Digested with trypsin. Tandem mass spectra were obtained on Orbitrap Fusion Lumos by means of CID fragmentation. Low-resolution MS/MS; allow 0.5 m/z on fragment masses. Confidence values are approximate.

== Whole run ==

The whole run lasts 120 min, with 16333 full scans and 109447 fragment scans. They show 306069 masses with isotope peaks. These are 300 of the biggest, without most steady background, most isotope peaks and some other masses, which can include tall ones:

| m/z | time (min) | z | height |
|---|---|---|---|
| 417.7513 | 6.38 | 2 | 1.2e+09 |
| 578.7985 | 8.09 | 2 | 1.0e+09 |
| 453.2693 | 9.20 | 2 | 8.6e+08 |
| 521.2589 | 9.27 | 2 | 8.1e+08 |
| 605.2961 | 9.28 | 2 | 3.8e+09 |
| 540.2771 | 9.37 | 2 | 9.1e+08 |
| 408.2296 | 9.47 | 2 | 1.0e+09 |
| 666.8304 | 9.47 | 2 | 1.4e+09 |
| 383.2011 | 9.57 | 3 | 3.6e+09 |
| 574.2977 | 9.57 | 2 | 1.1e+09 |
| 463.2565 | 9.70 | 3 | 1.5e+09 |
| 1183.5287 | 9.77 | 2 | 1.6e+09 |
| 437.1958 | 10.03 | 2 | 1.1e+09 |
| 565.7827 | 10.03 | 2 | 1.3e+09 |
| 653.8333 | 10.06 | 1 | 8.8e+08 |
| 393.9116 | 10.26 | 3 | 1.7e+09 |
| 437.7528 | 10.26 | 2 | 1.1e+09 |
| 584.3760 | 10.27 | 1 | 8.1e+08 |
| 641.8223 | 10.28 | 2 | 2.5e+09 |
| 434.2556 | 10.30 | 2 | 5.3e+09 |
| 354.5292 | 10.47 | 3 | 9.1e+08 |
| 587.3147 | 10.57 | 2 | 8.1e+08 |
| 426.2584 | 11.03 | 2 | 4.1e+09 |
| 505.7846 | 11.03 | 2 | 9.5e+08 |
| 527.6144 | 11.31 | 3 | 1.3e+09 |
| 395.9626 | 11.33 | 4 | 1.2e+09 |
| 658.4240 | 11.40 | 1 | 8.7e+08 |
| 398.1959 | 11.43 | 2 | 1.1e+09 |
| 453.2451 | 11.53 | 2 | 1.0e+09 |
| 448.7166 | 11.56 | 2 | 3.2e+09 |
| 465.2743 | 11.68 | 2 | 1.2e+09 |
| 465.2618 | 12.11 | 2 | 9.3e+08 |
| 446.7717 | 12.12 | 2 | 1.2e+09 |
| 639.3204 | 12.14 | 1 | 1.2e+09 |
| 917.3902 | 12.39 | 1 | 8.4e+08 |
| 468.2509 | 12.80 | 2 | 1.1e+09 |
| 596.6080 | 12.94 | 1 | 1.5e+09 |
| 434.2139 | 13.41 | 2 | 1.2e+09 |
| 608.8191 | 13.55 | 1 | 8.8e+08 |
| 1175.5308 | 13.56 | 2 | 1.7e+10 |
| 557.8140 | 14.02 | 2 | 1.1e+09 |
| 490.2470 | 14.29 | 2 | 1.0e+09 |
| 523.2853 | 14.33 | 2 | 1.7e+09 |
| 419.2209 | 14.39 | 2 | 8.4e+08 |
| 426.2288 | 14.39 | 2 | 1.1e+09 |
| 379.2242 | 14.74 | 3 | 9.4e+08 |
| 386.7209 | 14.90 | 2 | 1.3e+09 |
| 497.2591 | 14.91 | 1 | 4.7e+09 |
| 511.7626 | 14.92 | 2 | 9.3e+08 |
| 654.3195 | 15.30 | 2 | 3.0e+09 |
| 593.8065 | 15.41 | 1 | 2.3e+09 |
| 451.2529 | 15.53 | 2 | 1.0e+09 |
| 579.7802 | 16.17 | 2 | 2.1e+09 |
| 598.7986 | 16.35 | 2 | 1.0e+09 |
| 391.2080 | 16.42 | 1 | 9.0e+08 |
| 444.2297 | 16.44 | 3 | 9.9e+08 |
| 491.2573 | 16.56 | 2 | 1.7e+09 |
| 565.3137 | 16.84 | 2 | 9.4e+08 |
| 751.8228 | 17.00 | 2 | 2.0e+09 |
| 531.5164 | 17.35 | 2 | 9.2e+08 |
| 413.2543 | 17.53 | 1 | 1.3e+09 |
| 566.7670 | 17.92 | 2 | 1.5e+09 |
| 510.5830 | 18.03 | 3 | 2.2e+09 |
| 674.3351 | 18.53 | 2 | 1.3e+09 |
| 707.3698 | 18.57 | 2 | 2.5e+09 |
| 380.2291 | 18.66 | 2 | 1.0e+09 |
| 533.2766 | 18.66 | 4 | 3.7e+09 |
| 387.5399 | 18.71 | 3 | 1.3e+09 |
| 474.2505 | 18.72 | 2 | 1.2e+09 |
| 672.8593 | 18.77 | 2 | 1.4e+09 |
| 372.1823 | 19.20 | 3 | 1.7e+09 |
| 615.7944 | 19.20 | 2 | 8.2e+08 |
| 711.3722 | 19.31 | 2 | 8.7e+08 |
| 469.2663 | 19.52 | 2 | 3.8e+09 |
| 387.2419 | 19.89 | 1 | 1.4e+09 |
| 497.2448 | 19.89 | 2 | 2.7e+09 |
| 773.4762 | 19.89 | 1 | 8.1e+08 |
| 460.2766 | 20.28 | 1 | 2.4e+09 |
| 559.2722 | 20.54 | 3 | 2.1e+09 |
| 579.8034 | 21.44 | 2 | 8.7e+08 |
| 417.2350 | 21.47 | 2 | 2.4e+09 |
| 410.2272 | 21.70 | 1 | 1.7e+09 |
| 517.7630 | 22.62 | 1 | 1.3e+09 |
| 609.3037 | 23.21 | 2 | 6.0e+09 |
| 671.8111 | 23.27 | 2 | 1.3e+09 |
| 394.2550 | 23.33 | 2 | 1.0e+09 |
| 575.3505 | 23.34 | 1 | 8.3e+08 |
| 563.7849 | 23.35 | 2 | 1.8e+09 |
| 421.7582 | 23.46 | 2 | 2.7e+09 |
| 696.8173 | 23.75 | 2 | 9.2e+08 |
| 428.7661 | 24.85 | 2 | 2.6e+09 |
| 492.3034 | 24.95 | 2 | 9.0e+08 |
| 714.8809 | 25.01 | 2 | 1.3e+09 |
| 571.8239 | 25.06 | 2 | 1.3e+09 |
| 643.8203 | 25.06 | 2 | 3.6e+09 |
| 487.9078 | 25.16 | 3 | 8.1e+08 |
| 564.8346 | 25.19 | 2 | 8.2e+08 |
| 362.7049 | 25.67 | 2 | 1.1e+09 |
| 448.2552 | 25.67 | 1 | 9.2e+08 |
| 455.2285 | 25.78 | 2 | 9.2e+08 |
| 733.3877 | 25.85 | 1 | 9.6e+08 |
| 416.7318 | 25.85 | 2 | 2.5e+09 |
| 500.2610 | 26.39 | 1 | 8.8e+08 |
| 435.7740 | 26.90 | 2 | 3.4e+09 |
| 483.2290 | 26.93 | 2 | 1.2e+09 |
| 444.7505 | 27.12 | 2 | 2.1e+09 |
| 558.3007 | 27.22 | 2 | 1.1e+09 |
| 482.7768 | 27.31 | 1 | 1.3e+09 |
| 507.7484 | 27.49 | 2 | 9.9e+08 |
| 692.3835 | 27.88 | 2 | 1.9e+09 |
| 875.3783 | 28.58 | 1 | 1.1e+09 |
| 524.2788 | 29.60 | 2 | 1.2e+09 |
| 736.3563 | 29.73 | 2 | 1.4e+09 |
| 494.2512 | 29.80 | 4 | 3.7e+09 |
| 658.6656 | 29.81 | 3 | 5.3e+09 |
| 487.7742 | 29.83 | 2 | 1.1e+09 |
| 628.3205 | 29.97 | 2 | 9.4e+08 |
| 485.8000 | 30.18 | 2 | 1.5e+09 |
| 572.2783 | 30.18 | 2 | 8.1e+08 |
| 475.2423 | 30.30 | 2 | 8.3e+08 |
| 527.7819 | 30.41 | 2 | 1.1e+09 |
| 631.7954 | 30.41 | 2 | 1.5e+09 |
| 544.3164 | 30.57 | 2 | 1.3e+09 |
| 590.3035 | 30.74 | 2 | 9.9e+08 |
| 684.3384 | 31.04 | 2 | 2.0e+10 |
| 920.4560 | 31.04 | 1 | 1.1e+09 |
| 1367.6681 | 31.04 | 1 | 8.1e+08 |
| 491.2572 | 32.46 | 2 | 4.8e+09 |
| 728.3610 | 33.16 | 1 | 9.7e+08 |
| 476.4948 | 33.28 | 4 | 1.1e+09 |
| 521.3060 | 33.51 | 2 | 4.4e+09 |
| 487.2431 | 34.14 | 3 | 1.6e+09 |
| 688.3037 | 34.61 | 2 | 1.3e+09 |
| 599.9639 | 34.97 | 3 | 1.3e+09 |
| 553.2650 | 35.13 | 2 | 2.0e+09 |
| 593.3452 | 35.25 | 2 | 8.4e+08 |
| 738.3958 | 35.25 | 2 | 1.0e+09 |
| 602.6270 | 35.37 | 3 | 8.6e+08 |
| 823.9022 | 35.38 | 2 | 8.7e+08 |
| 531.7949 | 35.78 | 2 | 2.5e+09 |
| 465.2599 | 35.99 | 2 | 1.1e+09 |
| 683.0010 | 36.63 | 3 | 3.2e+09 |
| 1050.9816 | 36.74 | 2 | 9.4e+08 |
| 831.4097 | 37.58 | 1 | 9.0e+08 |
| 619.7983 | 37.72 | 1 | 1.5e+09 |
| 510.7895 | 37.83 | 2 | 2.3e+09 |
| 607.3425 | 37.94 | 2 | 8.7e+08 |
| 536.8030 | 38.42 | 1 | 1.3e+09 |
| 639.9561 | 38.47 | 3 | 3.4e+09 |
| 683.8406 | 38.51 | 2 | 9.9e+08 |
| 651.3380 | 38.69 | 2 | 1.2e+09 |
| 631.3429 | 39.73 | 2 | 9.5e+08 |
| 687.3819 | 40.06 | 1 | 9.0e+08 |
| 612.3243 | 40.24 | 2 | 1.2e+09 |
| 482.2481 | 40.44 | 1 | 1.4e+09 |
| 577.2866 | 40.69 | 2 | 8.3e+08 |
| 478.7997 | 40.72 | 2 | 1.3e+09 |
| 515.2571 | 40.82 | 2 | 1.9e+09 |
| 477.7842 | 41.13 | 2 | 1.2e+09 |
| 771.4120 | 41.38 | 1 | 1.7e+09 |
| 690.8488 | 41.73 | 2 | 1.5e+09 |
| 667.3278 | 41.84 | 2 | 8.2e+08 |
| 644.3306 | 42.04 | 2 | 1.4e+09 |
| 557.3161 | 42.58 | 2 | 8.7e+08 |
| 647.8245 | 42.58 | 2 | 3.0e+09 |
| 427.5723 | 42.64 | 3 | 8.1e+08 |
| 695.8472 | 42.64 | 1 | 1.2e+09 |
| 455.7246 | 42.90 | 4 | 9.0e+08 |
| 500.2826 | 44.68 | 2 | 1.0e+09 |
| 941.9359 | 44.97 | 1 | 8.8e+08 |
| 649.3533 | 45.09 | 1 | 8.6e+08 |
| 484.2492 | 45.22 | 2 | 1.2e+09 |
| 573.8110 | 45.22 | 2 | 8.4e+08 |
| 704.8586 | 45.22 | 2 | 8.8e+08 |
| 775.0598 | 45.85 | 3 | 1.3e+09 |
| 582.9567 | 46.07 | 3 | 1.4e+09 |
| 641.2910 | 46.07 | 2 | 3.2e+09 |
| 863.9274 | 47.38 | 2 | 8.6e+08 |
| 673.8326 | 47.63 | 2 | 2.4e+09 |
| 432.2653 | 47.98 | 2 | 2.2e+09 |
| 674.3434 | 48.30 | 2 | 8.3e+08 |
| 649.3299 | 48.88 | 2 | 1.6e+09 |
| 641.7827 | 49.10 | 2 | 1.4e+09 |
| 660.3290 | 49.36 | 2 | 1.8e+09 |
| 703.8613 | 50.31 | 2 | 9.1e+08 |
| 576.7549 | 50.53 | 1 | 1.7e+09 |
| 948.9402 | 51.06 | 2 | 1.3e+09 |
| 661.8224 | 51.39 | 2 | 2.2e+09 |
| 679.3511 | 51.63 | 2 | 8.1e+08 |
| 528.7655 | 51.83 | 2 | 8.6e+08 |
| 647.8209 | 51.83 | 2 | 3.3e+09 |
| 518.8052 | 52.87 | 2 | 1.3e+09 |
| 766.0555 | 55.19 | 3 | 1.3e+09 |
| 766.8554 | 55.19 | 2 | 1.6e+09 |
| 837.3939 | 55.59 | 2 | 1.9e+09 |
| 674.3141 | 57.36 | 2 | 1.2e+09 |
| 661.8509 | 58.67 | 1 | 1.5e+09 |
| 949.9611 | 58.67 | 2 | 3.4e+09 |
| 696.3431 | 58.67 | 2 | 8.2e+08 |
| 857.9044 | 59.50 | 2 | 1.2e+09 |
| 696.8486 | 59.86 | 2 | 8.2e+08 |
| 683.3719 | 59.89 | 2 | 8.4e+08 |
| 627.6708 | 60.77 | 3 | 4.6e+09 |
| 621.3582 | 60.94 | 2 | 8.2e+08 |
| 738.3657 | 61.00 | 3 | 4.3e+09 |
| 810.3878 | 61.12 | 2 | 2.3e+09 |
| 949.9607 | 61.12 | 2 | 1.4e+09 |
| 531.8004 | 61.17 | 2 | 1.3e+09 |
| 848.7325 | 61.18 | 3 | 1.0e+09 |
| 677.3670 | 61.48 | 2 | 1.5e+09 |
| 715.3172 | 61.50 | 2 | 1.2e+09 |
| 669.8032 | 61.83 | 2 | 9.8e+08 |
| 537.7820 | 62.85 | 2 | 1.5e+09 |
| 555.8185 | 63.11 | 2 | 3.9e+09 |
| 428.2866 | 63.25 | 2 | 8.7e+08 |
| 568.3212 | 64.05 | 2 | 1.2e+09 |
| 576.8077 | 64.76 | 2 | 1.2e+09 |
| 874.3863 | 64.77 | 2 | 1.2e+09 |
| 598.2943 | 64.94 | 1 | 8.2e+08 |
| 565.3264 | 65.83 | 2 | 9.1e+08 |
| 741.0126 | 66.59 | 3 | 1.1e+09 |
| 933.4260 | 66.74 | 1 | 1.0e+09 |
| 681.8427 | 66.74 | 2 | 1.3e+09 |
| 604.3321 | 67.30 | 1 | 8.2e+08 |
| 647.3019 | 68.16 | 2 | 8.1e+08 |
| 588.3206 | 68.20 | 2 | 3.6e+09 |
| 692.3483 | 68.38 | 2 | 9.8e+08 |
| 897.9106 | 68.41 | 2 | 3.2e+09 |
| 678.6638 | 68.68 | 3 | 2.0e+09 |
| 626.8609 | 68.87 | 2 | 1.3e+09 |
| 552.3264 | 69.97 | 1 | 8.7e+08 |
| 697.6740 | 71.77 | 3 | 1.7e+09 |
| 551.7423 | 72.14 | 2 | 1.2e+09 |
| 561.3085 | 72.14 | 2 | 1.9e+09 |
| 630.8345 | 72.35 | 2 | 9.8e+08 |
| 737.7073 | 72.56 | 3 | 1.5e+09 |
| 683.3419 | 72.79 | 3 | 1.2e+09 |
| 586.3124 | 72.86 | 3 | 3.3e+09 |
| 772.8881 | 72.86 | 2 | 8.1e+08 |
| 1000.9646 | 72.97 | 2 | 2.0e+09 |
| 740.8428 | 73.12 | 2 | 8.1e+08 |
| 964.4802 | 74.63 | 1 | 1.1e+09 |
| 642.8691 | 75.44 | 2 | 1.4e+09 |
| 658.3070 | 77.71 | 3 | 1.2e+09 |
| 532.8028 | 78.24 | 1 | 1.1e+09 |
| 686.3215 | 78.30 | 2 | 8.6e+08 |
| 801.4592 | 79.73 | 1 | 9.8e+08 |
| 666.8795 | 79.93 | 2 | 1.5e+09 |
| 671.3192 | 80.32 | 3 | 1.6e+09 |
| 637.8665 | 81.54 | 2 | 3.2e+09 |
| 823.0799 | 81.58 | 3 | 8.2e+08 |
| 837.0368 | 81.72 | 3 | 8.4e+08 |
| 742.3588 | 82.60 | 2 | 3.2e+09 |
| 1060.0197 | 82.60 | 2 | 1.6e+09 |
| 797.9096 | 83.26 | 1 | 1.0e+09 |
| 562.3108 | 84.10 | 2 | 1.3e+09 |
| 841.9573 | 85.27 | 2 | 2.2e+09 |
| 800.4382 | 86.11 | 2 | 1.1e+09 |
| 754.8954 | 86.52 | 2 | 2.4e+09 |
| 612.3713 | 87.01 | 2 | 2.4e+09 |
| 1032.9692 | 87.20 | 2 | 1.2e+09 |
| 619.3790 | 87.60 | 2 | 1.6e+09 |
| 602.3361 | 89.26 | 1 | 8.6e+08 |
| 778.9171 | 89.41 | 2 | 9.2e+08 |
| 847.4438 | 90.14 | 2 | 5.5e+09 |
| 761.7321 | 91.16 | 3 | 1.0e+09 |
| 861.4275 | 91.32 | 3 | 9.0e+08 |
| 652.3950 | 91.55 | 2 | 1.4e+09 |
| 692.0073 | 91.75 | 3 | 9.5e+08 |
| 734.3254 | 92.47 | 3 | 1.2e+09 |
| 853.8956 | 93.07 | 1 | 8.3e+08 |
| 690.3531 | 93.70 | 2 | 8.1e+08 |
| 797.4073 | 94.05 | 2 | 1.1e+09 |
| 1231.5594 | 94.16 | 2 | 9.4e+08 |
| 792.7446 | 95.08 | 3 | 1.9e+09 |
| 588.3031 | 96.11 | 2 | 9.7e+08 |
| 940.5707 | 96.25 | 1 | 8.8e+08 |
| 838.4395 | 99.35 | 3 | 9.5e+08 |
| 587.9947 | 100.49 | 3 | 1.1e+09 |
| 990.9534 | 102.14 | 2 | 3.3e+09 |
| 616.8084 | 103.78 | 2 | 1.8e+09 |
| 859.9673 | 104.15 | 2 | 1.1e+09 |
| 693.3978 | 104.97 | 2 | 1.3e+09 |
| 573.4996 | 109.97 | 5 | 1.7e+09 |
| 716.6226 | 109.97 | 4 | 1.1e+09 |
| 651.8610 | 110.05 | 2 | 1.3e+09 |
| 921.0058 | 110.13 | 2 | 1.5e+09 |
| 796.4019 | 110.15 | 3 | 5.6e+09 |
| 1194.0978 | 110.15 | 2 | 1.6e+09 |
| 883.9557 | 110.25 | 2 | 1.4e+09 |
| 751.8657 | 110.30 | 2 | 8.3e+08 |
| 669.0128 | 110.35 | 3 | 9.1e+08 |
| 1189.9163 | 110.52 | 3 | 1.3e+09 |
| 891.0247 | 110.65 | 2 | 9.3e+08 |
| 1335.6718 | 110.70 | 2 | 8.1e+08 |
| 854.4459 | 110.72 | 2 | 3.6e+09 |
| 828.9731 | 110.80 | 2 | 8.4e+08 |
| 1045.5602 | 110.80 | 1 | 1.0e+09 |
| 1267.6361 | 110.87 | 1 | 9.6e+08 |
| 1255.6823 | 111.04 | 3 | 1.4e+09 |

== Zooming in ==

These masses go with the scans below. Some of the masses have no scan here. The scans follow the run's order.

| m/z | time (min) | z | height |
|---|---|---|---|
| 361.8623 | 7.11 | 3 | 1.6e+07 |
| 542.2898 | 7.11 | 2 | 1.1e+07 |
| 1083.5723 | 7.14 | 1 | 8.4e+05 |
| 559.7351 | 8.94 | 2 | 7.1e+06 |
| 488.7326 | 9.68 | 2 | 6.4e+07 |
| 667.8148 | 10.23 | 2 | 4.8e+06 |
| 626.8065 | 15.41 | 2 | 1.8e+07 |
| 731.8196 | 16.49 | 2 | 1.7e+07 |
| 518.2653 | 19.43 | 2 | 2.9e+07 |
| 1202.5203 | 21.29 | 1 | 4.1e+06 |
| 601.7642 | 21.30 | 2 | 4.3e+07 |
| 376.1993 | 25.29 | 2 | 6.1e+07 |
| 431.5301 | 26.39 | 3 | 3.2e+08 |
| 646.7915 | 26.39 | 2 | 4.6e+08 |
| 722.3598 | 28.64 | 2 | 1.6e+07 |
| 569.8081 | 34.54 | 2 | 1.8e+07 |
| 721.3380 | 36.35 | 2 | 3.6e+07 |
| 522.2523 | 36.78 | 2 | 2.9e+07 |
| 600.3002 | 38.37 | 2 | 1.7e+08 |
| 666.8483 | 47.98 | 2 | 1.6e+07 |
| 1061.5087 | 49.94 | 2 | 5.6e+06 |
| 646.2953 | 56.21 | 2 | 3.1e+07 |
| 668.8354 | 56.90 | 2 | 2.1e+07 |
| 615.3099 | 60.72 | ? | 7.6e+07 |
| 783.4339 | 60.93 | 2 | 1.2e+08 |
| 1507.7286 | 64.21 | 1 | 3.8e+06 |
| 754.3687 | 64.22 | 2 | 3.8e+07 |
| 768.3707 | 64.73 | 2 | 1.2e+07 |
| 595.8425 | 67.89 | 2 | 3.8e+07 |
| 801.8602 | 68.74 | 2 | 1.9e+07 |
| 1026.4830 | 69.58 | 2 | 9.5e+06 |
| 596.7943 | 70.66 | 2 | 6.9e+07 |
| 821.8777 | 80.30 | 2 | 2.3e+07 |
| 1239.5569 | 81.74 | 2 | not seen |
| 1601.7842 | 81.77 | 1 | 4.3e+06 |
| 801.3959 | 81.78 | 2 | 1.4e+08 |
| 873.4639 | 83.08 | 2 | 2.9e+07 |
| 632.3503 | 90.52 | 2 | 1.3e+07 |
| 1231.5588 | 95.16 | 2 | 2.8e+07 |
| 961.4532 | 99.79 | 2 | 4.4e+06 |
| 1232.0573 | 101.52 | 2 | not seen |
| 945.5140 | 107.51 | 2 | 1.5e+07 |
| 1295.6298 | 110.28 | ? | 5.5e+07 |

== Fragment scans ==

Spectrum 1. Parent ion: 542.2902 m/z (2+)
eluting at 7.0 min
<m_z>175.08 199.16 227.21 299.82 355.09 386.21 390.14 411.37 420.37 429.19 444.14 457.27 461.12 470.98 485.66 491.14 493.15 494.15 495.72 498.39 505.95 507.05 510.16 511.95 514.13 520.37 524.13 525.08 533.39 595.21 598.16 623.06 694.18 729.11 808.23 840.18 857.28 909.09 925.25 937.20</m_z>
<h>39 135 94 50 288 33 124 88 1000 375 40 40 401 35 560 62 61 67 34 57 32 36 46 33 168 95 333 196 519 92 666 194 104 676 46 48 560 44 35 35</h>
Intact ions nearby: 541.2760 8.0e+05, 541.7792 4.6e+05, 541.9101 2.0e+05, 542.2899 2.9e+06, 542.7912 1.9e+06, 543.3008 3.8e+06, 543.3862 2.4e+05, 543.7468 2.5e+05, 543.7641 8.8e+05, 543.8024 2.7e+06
Fragment ions:
175.08  y1
390.14  y3
461.12  y4
598.16  y5
299.82  y5^2+
729.11  y6
857.28  y7
429.19  y7^2+
485.66  y8^2+
227.21  b2
355.09  b3
623.06  b5
694.18  b6
808.23  b7
444.14  y4-17
840.18  y7-17
199.16  a2
595.21  a5
533.39  prec-18^2+
Rank 1: ILQMHANTR (0.99)

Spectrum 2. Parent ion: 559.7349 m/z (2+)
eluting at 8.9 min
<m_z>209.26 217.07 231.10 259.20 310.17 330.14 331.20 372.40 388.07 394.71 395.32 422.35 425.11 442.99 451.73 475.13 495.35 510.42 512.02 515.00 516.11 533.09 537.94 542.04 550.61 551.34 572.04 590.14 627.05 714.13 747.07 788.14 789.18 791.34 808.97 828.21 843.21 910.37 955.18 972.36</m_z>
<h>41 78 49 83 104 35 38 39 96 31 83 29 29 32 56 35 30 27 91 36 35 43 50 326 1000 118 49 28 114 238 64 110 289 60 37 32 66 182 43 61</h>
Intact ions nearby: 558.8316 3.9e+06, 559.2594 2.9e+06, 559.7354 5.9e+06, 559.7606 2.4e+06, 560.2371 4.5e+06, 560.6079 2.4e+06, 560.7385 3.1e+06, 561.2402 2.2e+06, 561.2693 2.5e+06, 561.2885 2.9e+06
Fragment ions:
310.17  y2
425.11  y3
512.02  y4
627.05  y5
714.13  y6
843.21  y7
259.20  b2-17
388.07  b3-17
475.13  b4-17
590.14  b5-17
791.34  b7-18
955.18  b8-17
550.61  prec-18^2+
Rank 1: QFESDSDYK (0.99)

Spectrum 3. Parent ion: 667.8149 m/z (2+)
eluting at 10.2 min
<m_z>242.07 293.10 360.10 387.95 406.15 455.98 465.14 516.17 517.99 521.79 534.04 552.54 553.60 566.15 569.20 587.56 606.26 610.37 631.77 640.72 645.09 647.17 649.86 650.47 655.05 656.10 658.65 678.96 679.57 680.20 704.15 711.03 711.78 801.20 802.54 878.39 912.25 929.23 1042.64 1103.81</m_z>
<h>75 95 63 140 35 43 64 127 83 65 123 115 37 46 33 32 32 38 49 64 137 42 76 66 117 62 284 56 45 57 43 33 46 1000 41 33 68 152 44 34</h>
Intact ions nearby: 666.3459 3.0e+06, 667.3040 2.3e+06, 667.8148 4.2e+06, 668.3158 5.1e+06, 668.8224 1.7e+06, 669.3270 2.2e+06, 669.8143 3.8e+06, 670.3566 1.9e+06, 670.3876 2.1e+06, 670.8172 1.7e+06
Fragment ions:
517.99  y4
647.17  y5
704.15  y6
801.20  y7
929.23  y8
465.14  y8^2+
521.79  y9^2+
293.10  b2
406.15  b3
534.04  b4
912.25  y8-17
387.95  b3-18
516.17  b4-18
658.65  prec-18^2+
Rank 1: EYIQPGENQEK (0.99)

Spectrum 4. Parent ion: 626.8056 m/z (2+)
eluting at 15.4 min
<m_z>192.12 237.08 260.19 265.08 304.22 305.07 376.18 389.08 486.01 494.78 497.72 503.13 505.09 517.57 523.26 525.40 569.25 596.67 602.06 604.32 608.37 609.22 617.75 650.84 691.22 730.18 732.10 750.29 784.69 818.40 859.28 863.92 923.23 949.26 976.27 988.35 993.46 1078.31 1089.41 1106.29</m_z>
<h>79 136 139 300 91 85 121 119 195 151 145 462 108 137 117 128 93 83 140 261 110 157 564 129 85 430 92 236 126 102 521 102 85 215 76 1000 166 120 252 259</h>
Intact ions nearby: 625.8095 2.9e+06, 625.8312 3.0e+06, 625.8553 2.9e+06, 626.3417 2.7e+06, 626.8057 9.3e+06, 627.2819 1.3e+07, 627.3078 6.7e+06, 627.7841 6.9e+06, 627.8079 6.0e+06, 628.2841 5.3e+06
Fragment ions:
260.19  y2
389.08  y3
503.13  y4
602.06  y5
730.18  y6
859.28  y7
988.35  y8
494.78  y8^2+
1089.41  y9
265.08  b2
523.26  b4
750.29  b6
993.46  b8
1106.29  b9
376.18  b3-18
505.09  b4-18
732.10  b6-18
976.27  b8-17
237.08  a2
617.75  prec-18^2+
Rank 1: YTEEQVNEIK (0.99)

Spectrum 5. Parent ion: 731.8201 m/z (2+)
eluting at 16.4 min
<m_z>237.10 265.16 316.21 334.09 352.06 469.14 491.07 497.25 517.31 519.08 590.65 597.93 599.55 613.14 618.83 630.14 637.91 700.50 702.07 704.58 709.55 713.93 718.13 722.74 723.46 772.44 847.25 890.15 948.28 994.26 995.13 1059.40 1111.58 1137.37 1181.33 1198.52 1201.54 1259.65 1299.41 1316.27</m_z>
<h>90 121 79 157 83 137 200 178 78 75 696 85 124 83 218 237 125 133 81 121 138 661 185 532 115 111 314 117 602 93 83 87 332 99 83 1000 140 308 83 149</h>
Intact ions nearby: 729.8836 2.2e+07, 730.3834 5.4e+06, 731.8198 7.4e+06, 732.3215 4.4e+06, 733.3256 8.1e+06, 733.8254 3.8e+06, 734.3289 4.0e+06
Fragment ions:
491.07  y4
718.13  y6
847.25  y7
948.28  y8
1111.58  y9
1198.52  y10
599.55  y10^2+
1299.41  y11
265.16  b2
352.06  b3
1201.54  b10
1316.27  b11
1181.33  y10-17
590.65  y10-18^2+
334.09  b3-18
497.25  b4-18
237.10  a2
722.74  prec-18^2+
Rank 1: YTSYTENLNDDK (0.99)

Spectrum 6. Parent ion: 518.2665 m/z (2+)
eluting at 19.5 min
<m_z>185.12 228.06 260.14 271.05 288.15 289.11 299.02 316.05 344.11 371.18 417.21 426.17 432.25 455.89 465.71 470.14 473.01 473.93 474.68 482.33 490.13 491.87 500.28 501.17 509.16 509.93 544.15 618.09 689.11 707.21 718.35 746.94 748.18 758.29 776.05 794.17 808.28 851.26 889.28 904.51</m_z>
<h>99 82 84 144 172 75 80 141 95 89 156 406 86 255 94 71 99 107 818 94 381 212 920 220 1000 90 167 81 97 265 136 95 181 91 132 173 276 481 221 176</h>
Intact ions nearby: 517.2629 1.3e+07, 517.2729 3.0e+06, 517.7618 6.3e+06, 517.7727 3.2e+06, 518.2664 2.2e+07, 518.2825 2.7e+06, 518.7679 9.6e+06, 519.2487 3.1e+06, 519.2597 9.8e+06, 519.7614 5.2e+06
Fragment ions:
260.14  y2
544.15  y4
707.21  y5
794.17  y6
851.26  y7
426.17  y7^2+
474.68  y8^2+
185.12  b2
491.87  b5
776.05  b7
889.28  b8
473.93  b5-18
758.29  b7-18
509.16  prec-18^2+
Rank 1: SPGSYFHLK (0.99)

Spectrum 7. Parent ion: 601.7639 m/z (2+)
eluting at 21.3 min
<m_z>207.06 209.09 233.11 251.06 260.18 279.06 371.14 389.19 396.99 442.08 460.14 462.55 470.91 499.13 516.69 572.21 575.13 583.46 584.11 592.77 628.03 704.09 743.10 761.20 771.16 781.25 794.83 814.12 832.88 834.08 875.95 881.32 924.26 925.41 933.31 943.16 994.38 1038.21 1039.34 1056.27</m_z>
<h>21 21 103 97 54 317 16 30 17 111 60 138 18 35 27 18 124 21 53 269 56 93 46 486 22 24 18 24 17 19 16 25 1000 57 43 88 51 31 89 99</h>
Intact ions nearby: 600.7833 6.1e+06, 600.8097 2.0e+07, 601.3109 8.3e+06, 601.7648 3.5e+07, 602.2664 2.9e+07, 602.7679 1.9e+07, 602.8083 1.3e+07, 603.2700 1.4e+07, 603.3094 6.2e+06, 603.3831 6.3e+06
Fragment ions:
260.18  y2
389.19  y3
460.14  y4
575.13  y5
704.09  y6
761.20  y7
924.26  y8
462.55  y8^2+
1039.34  y9
279.06  b2
499.13  b4
628.03  b5
743.10  b6
814.12  b7
943.16  b8
1056.27  b9
371.14  y3-18
1038.21  b9-18
251.06  a2
442.08  b3 or y4-18
592.77  prec-18^2+
925.41  y8 M+1
Rank 1: YDYGEDAEIK (0.99)

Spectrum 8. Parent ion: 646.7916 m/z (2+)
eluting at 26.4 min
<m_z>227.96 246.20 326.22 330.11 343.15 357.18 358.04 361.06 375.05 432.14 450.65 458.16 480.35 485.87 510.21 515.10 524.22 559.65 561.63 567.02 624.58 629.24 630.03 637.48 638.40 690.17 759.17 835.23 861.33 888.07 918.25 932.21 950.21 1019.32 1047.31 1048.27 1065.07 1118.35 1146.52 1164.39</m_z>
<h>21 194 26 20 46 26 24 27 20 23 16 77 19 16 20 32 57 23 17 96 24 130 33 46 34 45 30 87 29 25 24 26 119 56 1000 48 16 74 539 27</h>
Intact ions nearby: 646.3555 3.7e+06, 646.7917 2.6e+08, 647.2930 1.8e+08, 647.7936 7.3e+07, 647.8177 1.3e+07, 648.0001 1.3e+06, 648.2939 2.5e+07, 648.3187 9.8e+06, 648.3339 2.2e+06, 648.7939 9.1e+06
Fragment ions:
246.20  y2
375.05  y3
835.23  y6
950.21  y7
343.15  b2
458.16  b3
690.17  b5
918.25  b6
1047.31  b7
1146.52  b8
227.96  y2-18
357.18  y3-18
932.21  y7-18
326.22  b2-17
1019.32  a7
1118.35  a8
1048.27  b7 M+1
Rank 1: WRDMTC(+125.05)EVK (0.99)

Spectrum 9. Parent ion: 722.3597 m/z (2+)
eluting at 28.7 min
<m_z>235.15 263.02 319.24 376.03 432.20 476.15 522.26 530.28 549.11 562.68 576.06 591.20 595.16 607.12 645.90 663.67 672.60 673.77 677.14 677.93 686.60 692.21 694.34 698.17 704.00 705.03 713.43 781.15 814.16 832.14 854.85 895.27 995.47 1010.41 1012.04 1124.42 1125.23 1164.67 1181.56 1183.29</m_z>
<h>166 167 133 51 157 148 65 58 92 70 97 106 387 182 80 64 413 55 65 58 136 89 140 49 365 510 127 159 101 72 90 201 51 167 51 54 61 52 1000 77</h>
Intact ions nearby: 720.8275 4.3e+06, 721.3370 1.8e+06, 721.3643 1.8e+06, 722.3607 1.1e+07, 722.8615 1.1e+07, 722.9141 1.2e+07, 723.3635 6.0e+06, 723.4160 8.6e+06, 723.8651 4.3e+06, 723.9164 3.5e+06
Fragment ions: nothing assigned
Rank 1: unknown

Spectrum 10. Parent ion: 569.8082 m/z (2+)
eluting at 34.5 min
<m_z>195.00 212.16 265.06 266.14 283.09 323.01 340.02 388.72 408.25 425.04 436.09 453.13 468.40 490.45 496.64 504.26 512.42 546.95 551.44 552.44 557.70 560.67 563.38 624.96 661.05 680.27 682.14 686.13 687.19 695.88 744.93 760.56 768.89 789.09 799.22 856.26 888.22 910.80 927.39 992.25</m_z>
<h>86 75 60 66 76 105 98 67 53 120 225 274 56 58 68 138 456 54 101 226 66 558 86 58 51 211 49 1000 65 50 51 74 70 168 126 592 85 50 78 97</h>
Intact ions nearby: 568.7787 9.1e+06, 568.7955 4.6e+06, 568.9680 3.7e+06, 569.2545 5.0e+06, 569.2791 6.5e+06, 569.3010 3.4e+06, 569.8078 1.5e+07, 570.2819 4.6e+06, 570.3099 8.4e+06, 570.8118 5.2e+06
Fragment ions:
686.13  y6
799.22  y7
856.26  y8
927.39  y9
512.42  y10^2+
212.16  b2
283.09  b3
340.02  b4
453.13  b5
992.25  b10
195.00  b2-17
265.06  b3-18
266.14  b3-17
323.01  b4-17
436.09  b5-17
425.04  a5
560.67  prec-18^2+
687.19  y6 M+1
Rank 1: NPAGIPEALEK (0.95)

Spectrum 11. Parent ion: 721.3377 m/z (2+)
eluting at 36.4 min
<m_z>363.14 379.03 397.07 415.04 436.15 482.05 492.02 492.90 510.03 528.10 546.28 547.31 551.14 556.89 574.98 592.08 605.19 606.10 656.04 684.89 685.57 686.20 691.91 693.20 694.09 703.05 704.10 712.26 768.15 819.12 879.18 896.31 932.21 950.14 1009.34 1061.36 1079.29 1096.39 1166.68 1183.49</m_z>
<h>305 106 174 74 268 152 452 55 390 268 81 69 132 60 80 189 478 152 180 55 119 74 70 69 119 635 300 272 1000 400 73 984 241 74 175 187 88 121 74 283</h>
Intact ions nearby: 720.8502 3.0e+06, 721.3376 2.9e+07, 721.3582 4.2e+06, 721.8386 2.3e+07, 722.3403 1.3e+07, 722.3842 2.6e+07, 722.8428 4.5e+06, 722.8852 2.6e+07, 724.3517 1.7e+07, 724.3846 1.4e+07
Fragment ions:
363.14  y3
492.02  y4
605.19  y5
768.15  y6
896.31  y7
1009.34  y8
1096.39  y9
1183.49  y10
592.08  y10^2+
546.28  b5
1079.29  b9
879.18  y7-17
415.04  b4-18
528.10  b5-18
932.21  b8-18
1061.36  b9-18
712.26  prec-18^2+
492.90  y4 M+1
606.10  y5 M+1
Rank 1: EESSLQYLESEK (0.99)

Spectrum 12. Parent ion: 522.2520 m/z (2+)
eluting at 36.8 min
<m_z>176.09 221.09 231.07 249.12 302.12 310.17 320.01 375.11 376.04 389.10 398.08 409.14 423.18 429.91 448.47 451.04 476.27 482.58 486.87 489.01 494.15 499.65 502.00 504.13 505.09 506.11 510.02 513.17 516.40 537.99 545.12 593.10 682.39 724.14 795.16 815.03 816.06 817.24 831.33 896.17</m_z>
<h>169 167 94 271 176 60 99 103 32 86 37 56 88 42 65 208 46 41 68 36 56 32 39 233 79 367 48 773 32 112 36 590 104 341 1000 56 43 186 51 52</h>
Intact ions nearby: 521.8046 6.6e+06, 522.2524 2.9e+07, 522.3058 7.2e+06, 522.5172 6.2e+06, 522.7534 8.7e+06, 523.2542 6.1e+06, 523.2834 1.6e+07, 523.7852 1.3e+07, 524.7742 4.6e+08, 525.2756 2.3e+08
Fragment ions:
409.14  y3
506.11  y4
593.10  y5
724.14  y6
795.16  y7
398.08  y7^2+
896.17  y8
448.47  y8^2+
249.12  b2
320.01  b3
451.04  b4
537.99  b5
489.01  y4-17
389.10  y7-18^2+
231.07  b2-18
302.12  b3-18
221.09  a2
510.02  a5
513.17  prec-18^2+
Rank 1: FTAMSPSFR (0.95)

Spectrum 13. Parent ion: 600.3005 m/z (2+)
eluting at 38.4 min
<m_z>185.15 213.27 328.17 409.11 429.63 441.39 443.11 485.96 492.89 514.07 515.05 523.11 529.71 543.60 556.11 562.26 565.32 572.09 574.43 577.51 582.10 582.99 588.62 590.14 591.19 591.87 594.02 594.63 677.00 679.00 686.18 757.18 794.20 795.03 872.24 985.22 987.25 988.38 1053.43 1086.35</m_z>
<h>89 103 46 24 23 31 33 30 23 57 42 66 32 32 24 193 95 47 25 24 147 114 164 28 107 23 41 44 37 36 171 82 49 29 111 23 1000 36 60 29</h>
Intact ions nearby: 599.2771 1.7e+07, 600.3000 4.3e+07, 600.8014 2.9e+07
Fragment ions:
409.11  y3
523.11  y4
686.18  y5
757.18  y6
872.24  y7
987.25  y8
1086.35  y9
543.60  y9^2+
328.17  b3
443.11  b4
514.07  b5
1053.43  b9
185.15  a2
591.19  prec-18^2+
988.38  y8 M+1
Rank 1: LVDDAYNYVK (0.99)

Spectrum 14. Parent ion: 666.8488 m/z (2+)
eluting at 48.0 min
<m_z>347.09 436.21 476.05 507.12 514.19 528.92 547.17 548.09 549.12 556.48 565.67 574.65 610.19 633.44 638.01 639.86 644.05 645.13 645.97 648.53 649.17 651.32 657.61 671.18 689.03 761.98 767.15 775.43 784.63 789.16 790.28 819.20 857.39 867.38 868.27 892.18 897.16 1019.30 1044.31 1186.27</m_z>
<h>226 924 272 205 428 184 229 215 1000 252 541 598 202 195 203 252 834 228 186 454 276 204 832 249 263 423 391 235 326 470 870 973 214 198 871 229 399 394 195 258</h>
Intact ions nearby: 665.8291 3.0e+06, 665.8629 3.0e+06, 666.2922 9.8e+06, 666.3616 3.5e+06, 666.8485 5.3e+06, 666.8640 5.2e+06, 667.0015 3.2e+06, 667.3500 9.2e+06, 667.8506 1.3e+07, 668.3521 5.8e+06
Fragment ions:
436.21  y4
549.12  y5
648.53  y6
761.98  y7
819.20  y8
1019.30  y10
574.65  y11^2+
610.19  y12^2+
514.19  b5
897.16  b9
1044.31  b10
657.61  prec-18^2+
Rank 1: LAEAEGNVIFGGR (0.99)

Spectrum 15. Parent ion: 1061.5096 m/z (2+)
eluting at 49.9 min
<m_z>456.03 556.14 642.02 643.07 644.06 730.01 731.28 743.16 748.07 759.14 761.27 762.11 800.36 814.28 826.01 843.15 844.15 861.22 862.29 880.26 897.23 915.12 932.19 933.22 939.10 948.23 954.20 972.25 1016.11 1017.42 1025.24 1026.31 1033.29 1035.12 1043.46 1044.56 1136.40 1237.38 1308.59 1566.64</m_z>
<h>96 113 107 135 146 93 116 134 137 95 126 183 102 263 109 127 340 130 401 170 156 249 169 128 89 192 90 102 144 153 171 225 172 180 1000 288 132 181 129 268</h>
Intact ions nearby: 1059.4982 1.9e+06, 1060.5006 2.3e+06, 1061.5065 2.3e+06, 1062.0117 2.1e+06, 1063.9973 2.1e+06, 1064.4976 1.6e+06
Fragment ions:
748.07  y6
861.22  y7
948.23  y8
1035.12  y9
1136.40  y10
1237.38  y11
1308.59  y12
1566.64  y15
897.23  y17^2+
556.14  b5
814.28  b8
843.15  y7-18
844.15  y7-17
Rank 1: INTNIGNSATTSSIDEEVEK (0.90)

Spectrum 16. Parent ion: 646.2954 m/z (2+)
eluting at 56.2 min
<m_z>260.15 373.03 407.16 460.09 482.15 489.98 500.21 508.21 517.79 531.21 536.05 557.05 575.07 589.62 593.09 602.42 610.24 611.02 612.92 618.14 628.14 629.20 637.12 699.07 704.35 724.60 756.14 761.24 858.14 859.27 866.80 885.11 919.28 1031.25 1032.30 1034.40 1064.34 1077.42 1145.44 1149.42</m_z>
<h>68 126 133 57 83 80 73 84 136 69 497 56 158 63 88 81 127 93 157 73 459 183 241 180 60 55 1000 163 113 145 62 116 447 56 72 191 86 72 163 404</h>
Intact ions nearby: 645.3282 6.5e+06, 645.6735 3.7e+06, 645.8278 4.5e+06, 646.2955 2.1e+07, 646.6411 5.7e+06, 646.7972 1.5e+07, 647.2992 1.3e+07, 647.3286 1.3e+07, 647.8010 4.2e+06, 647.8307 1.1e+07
Fragment ions:
260.15  y2
407.16  y3
699.07  y5
919.28  y7
460.09  y7^2+
1034.40  y8
517.79  y8^2+
1149.42  y9
373.03  b4
593.09  b6
885.11  b8
1032.30  b9
1145.44  b10
536.05  b5 or y4
575.07  b6-18 or y9^2+
756.14  y6 or b7
637.12  prec-18^2+
Rank 1: AADDYGYEFLK (0.99)

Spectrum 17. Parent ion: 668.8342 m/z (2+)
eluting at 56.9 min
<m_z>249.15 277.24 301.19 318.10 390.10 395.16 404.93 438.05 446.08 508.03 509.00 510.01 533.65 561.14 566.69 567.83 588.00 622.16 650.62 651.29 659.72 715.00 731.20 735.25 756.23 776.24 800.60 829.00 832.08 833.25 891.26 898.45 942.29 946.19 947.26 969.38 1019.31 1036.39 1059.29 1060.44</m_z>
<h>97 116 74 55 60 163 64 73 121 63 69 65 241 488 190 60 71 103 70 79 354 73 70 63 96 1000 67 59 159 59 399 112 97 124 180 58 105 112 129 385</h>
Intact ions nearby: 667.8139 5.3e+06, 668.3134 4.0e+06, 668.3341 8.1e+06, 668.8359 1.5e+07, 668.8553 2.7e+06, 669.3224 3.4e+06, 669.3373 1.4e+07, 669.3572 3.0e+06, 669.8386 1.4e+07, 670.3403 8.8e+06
Fragment ions:
395.16  y3
508.03  y4
622.16  y5
776.24  y7
891.26  y8
1019.31  y9
566.69  y10^2+
318.10  b3
446.08  b4
561.14  b5
942.29  b9
659.72  prec-18^2+
Rank 1: FGLQDPGNIYGR (0.99)

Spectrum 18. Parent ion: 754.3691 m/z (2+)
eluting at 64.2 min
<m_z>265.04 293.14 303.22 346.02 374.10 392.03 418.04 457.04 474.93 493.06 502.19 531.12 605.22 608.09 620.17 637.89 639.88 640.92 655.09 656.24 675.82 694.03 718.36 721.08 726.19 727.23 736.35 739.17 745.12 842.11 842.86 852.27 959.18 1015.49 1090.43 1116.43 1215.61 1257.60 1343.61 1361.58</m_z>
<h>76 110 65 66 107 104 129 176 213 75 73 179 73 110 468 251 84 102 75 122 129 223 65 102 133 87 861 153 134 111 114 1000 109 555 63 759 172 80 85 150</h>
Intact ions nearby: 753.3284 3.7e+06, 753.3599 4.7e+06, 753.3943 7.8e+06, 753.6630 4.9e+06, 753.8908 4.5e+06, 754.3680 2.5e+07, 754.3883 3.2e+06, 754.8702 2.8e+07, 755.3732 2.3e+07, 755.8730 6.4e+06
Fragment ions:
303.22  y3
418.04  y4
531.12  y5
694.03  y6
852.27  y8
1015.49  y9
1116.43  y10
1215.61  y11
608.09  y11^2+
293.14  b2
392.03  b3
493.06  b4
656.24  b5
1090.43  b9
1361.58  b12
374.10  b3-18
474.93  b4-18
739.17  b6-18
959.18  b8-18
1343.61  b12-18
265.04  a2
745.12  prec-18^2+
Rank 1: EYVTYTGYLDGVK (0.99)

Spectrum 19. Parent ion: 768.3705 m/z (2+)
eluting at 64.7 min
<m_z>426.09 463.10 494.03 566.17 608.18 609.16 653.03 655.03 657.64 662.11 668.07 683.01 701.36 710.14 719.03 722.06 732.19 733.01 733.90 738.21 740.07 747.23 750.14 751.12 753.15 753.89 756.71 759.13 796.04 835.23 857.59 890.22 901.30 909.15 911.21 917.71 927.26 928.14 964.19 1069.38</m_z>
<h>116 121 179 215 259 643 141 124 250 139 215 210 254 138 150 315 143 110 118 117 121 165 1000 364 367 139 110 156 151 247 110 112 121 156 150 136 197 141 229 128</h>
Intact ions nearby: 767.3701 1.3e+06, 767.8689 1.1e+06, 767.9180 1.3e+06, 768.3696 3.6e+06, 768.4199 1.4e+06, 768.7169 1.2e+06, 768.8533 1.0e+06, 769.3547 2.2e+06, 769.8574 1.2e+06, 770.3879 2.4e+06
Fragment ions:
494.03  y4
609.16  y5
722.06  y6
835.23  y7
964.19  y8
668.07  y11^2+
927.26  b8
426.09  b4-18
683.01  b6-18
796.04  b7-18
909.15  b8-18
759.13  prec-18^2+
928.14  b8 M+1
Rank 1: EAQDQELLDFTAR (0.99)

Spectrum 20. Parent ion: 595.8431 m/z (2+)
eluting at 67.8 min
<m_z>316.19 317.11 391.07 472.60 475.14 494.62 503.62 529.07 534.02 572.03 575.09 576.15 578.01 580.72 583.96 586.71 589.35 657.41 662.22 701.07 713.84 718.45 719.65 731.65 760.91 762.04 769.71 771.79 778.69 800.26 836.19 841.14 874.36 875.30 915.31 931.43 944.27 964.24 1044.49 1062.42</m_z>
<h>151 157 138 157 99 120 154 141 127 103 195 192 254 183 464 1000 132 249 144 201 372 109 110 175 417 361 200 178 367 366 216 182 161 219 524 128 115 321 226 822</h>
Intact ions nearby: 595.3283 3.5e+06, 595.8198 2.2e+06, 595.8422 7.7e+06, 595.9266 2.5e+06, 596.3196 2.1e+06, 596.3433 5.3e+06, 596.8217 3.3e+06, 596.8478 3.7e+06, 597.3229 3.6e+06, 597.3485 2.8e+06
Fragment ions:
317.11  y3
701.07  y7
800.26  y8
915.31  y9
1062.42  y10
391.07  b3
662.22  b6
874.36  b8
931.43  b9
1044.49  b10
529.07  y5 or b5-18
586.71  prec-18^2+
Rank 1: KFDVGDLVGIK (0.98)

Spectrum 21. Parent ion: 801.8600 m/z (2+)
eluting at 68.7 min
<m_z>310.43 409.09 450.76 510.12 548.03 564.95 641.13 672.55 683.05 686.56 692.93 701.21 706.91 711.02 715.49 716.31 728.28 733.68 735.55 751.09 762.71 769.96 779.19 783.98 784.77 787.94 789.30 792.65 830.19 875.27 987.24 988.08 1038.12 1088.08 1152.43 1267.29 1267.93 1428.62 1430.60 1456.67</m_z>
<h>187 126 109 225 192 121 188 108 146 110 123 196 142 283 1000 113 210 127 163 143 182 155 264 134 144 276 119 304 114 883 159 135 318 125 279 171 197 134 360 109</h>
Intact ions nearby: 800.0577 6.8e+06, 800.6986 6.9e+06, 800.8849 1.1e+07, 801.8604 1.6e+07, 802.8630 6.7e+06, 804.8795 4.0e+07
Fragment ions:
409.09  y3
510.12  y4
641.13  y5
875.27  y7
1038.12  y8
1152.43  y9
1267.29  y10
1430.60  y11
715.49  y11^2+
751.09  y12^2+
564.95  b5
728.28  b6
1456.67  b12
548.03  b5-17
711.02  b6-17
792.65  prec-18^2+
Rank 1: TAYDNYSFMTVYK (0.99)

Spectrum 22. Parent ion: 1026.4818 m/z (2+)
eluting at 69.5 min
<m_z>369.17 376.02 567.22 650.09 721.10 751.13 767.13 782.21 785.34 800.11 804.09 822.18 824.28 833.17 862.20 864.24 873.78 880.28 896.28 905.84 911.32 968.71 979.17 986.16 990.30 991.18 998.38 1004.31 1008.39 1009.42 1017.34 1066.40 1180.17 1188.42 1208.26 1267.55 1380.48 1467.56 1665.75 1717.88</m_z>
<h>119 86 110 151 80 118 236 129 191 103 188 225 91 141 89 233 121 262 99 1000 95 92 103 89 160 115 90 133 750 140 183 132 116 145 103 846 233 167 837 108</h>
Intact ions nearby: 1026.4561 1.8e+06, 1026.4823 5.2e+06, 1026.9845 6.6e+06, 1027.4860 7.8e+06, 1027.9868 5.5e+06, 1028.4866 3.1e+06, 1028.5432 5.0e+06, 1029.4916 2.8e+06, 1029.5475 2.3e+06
Fragment ions:
650.09  y5
751.13  y6
864.24  y7
979.17  y8
1066.40  y9
1180.17  y10
1267.55  y11
1380.48  y12
1467.56  y13
1665.75  y15
833.17  y15^2+
785.34  b8
986.16  b10
1188.42  b12
1717.88  b16
824.28  y15-18^2+
369.17  b4-18
567.22  b6-18
767.13  b8-18
1017.34  prec-18^2+
Rank 1: PGMTPTSISNSDLTWETSK (0.99)

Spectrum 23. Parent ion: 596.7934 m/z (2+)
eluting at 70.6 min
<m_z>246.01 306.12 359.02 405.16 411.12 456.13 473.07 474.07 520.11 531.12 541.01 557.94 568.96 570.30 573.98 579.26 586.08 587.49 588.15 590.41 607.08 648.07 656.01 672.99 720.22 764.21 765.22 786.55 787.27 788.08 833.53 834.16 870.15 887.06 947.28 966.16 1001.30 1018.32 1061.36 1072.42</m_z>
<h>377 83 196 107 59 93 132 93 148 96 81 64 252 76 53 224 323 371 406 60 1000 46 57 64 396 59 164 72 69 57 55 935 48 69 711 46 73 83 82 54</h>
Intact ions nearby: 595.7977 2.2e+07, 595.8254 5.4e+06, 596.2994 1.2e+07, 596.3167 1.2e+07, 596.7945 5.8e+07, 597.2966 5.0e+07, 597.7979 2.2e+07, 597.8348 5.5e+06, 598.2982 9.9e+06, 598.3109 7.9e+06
Fragment ions:
306.12  y2
405.16  y3
520.11  y4
607.08  y5
720.22  y6
834.16  y7
947.28  y8
1061.36  y9
531.12  y9^2+
246.01  b2
359.02  b3
473.07  b4
586.08  b5
1018.32  b9
456.13  b4-17
568.96  b5-17
870.15  b8-17
1001.30  b9-17
587.49  prec-18^2+
Rank 1: MNINLSDVMR (0.99)

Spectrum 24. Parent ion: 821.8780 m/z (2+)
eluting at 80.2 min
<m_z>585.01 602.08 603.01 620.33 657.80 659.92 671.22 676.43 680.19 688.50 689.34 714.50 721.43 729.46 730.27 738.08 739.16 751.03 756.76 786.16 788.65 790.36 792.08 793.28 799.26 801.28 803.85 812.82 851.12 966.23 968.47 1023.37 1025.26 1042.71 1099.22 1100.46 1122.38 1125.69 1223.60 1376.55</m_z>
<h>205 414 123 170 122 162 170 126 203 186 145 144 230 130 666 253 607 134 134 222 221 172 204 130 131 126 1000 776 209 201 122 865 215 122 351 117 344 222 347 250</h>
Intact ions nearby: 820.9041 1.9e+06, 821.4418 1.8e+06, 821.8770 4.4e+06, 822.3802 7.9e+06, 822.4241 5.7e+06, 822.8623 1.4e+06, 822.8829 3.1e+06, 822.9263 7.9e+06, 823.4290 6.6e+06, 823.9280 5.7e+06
Fragment ions:
738.08  y6
851.12  y7
966.23  y8
1023.37  y9
1122.38  y10
1223.60  y11
620.33  b6
792.08  b8
1099.22  b11
1376.55  b13
739.16  b14^2+
602.08  b6-18
812.82  prec-18^2+
603.01  b6-18 M+1
Rank 1: TGNFTVGDLGHYNTF (0.99)

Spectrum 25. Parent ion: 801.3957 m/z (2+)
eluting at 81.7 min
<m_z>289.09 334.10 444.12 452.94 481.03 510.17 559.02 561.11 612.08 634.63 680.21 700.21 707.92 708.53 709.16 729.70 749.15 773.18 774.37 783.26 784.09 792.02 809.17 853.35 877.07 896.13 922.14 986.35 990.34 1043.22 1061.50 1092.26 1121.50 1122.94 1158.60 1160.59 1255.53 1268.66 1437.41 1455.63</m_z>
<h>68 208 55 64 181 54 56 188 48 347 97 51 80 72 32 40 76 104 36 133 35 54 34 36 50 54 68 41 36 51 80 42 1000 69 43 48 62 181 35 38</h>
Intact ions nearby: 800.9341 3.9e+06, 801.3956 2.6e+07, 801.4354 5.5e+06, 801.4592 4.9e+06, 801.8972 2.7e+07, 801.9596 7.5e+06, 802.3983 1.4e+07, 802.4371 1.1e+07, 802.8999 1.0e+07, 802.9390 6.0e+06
Fragment ions:
510.17  y4
680.21  y6
809.17  y7
1121.50  y10
1268.66  y11
634.63  y11^2+
708.53  y12^2+
334.10  b3
481.03  b4
922.14  b8
1092.26  b10
1255.53  b11
1455.63  b13
1437.41  b13-18
561.11  y10^2+ or b5-17
Rank 1: DAFFPQSEGLYTVK (0.99)

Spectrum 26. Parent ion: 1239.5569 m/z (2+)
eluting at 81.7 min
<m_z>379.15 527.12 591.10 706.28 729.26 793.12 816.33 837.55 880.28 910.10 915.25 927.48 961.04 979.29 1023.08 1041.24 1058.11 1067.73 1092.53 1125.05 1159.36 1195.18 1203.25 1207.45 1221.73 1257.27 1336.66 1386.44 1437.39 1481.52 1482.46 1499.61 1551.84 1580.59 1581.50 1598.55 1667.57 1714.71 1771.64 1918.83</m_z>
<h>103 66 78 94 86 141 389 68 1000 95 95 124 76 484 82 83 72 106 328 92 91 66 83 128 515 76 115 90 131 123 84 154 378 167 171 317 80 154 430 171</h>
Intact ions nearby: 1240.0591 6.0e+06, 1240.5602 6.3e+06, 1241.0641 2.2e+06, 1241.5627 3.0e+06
Fragment ions:
379.15  y3
591.10  y5
706.28  y6
793.12  y7
880.28  y8
979.29  y9
1092.53  y10
1221.73  y11
1336.66  y12
1437.39  y13
1551.84  y14
1714.71  y15
1771.64  y16
1918.83  y17
1067.73  y19^2+
1125.05  y20^2+
927.48  b9
1041.24  b10
1257.27  b12
1386.44  b13
1499.61  b14
1598.55  b15
1159.36  y21-18^2+
1195.18  y22-18^2+
910.10  b9-17
1481.52  b14-18
1580.59  b15-18
1667.57  b16-18
1482.46  b14-18 M+1
1581.50  b15-18 M+1
Rank 1: AASNESFGYNTDEIVSSDIVGM(+15.99)R (0.99)

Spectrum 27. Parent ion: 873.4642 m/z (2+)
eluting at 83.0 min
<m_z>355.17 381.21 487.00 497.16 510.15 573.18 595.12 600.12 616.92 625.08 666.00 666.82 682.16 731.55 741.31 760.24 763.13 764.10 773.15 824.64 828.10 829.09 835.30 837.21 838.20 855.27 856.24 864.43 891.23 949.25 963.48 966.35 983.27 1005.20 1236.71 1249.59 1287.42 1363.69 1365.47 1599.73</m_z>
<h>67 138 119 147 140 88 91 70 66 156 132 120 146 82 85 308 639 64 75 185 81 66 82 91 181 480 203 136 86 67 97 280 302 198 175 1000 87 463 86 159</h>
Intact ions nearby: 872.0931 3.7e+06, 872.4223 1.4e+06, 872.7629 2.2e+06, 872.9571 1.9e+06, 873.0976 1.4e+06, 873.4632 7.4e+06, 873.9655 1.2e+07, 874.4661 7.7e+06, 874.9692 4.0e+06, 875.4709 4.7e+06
Fragment ions:
381.21  y3
510.15  y4
666.00  y6
763.13  y7
891.23  y8
1005.20  y9
1249.59  y11
625.08  y11^2+
1363.69  y12
682.16  y12^2+
760.24  y14^2+
497.16  b5
741.31  b7
855.27  b8
983.27  b9
1236.71  b12
1365.47  b13
1599.73  b15
837.21  b8-18
838.20  b8-17
966.35  b9-17
355.17  a4
864.43  prec-18^2+
764.10  y7 M+1
856.24  b8 M+1
Rank 1: LLGVNPFNQPGVEAYK (0.99)

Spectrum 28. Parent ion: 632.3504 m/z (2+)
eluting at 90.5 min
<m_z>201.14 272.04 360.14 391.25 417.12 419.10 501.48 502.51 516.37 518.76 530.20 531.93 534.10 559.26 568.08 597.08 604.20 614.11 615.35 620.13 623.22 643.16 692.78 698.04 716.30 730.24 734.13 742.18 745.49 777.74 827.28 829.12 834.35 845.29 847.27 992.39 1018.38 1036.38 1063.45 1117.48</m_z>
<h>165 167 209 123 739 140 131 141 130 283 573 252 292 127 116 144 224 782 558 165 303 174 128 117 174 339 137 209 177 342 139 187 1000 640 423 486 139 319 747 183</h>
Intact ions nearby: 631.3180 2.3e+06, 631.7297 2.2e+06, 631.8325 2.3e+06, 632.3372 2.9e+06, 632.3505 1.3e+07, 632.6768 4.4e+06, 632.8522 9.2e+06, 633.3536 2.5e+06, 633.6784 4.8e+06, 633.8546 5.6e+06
Fragment ions:
360.14  y3
417.12  y4
530.20  y5
643.16  y6
730.24  y7
845.29  y8
992.39  y9
1063.45  y10
201.14  b2
272.04  b3
419.10  b4
534.10  b5
734.13  b7
847.27  b8
1018.38  b10
1117.48  b11
827.28  y8-18
716.30  b7-18
623.22  prec-18^2+
Rank 1: SLAFDSILGNVK (0.99)

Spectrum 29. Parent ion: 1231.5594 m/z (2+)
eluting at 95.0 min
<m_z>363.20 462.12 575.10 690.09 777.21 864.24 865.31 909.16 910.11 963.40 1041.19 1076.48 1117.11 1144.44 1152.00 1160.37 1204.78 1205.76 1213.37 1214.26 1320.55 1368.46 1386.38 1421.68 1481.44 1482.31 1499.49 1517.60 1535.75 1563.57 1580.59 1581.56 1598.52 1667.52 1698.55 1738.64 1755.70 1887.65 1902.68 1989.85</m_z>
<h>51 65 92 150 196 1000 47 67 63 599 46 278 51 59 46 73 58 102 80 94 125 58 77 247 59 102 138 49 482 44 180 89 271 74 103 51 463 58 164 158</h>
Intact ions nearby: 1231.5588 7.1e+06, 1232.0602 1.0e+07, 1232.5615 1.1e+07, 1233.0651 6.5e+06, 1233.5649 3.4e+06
Relative to scan 26, this peptide measures about 15.99 Da lighter. Shared peaks include scan 26's b10, b13, b14 and b15. Shifted by that mass: scan 26's y3 to 363.20, y5 to 575.10, y7 to 777.21, y8 to 864.24, y9 to 963.40.
Fragment ions:
363.20  y3
462.12  y4
575.10  y5
777.21  y7
864.24  y8
963.40  y9
1076.48  y10
1205.76  y11
1320.55  y12
1421.68  y13
1535.75  y14
1698.55  y15
1755.70  y16
1902.68  y17
1989.85  y18
1117.11  y20^2+
1160.37  y21^2+
1041.19  b10
1386.38  b13
1499.49  b14
1598.52  b15
1887.65  b18
1517.60  y14-18
1738.64  y16-17
909.16  b9-18
1368.46  b13-18
1481.44  b14-18
1482.31  b14-17
1580.59  b15-18
1667.52  b16-18
690.09  y6 or b7-17
865.31  y8 M+1
Rank 1: AASNESFGYNTDEIVSSDIVGMR (0.99)

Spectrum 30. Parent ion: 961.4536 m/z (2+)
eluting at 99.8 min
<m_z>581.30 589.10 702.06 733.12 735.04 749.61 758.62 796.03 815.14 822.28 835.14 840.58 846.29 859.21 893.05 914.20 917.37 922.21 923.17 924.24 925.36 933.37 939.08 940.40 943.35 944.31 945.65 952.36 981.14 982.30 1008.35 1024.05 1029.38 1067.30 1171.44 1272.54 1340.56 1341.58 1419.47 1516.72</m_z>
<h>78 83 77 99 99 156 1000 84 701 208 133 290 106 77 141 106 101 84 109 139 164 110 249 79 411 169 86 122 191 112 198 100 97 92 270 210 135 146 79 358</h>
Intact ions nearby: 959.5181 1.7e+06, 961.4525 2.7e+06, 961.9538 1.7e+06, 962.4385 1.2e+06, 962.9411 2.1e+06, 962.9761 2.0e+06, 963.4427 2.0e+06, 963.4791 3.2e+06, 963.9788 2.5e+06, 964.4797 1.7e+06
Fragment ions:
735.04  y7
822.28  y8
1008.35  y10
1171.44  y11
1272.54  y12
1516.72  y14
758.62  y14^2+
815.14  y15^2+
914.20  b7
1029.38  b8
733.12  b6-18
952.36  prec-18^2+
Rank 1: YELPFTYDASTMVASAR (0.99)

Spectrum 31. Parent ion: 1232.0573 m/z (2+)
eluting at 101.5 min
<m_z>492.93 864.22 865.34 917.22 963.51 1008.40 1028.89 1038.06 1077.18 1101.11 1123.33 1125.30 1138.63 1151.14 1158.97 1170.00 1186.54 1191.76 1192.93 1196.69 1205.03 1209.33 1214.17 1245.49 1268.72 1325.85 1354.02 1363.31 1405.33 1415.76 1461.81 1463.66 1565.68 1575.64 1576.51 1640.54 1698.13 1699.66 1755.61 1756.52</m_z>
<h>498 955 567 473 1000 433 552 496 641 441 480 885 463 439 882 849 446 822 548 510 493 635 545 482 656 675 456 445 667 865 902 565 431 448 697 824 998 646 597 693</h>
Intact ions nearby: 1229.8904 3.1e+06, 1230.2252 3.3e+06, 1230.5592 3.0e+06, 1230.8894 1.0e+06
Fragment ions:
864.22  y8
963.51  y9
1755.61  y16
865.34  y8 M+1
1756.52  y16 M+1
Rank 1: AASNESFGYNTDEIVSSDIVGMR picked at isotope +1 (0.20); or AASNESFGYN(+0.98)TDEIVSSDIVGMR (0.10); or something unlisted (0.70)
The extra dalton could be deamidation or an isotope peak.

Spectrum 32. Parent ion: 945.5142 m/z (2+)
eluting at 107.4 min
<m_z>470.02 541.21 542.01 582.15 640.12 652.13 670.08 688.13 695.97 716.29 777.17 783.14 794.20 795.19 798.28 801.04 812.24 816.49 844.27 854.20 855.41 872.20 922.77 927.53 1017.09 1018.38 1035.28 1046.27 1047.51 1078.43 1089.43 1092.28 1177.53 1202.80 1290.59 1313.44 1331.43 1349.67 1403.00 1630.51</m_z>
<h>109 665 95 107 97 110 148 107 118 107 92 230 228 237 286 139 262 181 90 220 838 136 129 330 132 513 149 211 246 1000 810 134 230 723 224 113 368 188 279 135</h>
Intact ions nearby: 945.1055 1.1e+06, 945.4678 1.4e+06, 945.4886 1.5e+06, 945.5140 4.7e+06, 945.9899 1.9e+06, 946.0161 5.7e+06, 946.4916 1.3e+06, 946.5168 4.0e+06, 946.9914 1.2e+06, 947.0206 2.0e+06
Fragment ions:
541.21  y5
640.12  y6
798.28  y8
855.41  y9
1018.38  y10
1089.43  y11
1202.80  y12
688.13  b7
801.04  b8
872.20  b9
1035.28  b10
1092.28  b11
1349.67  b14
1630.51  b17
470.02  b5-18
670.08  b7-18
783.14  b8-18
854.20  b9-18
1331.43  b14-18
844.27  a9
Rank 1: EGSDVSIIAYGGTVPLALK (0.99)

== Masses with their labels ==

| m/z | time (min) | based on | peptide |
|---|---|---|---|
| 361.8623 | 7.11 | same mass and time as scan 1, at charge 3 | ILQMHANTR |
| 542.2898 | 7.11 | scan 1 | ILQMHANTR |
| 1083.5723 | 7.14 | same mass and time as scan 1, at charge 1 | ILQMHANTR |
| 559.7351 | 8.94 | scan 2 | QFESDSDYK |
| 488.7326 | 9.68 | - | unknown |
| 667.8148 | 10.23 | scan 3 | EYIQPGENQEK |
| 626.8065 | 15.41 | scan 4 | YTEEQVNEIK |
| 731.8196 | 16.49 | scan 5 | YTSYTENLNDDK |
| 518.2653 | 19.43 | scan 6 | SPGSYFHLK |
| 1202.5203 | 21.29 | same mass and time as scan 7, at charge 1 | YDYGEDAEIK |
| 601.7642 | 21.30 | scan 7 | YDYGEDAEIK |
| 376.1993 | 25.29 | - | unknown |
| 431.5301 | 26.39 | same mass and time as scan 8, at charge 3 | WRDMTC(+125.05)EVK |
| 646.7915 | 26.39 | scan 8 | WRDMTC(+125.05)EVK |
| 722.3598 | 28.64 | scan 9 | unknown |
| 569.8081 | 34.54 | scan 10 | NPAGIPEALEK |
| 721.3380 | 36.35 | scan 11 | EESSLQYLESEK |
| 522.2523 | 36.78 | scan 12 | FTAMSPSFR |
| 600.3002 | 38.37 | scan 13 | LVDDAYNYVK |
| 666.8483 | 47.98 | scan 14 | LAEAEGNVIFGGR |
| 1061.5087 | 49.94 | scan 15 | INTNIGNSATTSSIDEEVEK |
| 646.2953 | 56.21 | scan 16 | AADDYGYEFLK |
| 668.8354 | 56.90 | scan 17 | FGLQDPGNIYGR |
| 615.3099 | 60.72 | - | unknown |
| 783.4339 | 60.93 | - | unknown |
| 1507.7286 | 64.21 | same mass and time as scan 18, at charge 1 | EYVTYTGYLDGVK |
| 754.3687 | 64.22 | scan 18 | EYVTYTGYLDGVK |
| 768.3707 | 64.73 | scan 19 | EAQDQELLDFTAR |
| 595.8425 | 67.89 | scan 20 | KFDVGDLVGIK |
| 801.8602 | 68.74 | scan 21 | TAYDNYSFMTVYK |
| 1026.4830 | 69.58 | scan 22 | PGMTPTSISNSDLTWETSK |
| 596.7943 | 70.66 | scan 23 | MNINLSDVMR |
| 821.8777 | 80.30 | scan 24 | TGNFTVGDLGHYNTF |
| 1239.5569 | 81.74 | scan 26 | AASNESFGYNTDEIVSSDIVGM(+15.99)R |
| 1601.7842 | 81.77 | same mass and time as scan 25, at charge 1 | DAFFPQSEGLYTVK |
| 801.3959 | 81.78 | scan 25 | DAFFPQSEGLYTVK |
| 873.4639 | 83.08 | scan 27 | LLGVNPFNQPGVEAYK |
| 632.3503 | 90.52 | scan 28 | SLAFDSILGNVK |
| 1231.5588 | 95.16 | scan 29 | AASNESFGYNTDEIVSSDIVGMR |
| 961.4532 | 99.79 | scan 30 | YELPFTYDASTMVASAR |
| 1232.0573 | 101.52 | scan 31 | AASNESFGYNTDEIVSSDIVGMR picked at isotope +1 (only a guess) |
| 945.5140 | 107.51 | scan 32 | EGSDVSIIAYGGTVPLALK |
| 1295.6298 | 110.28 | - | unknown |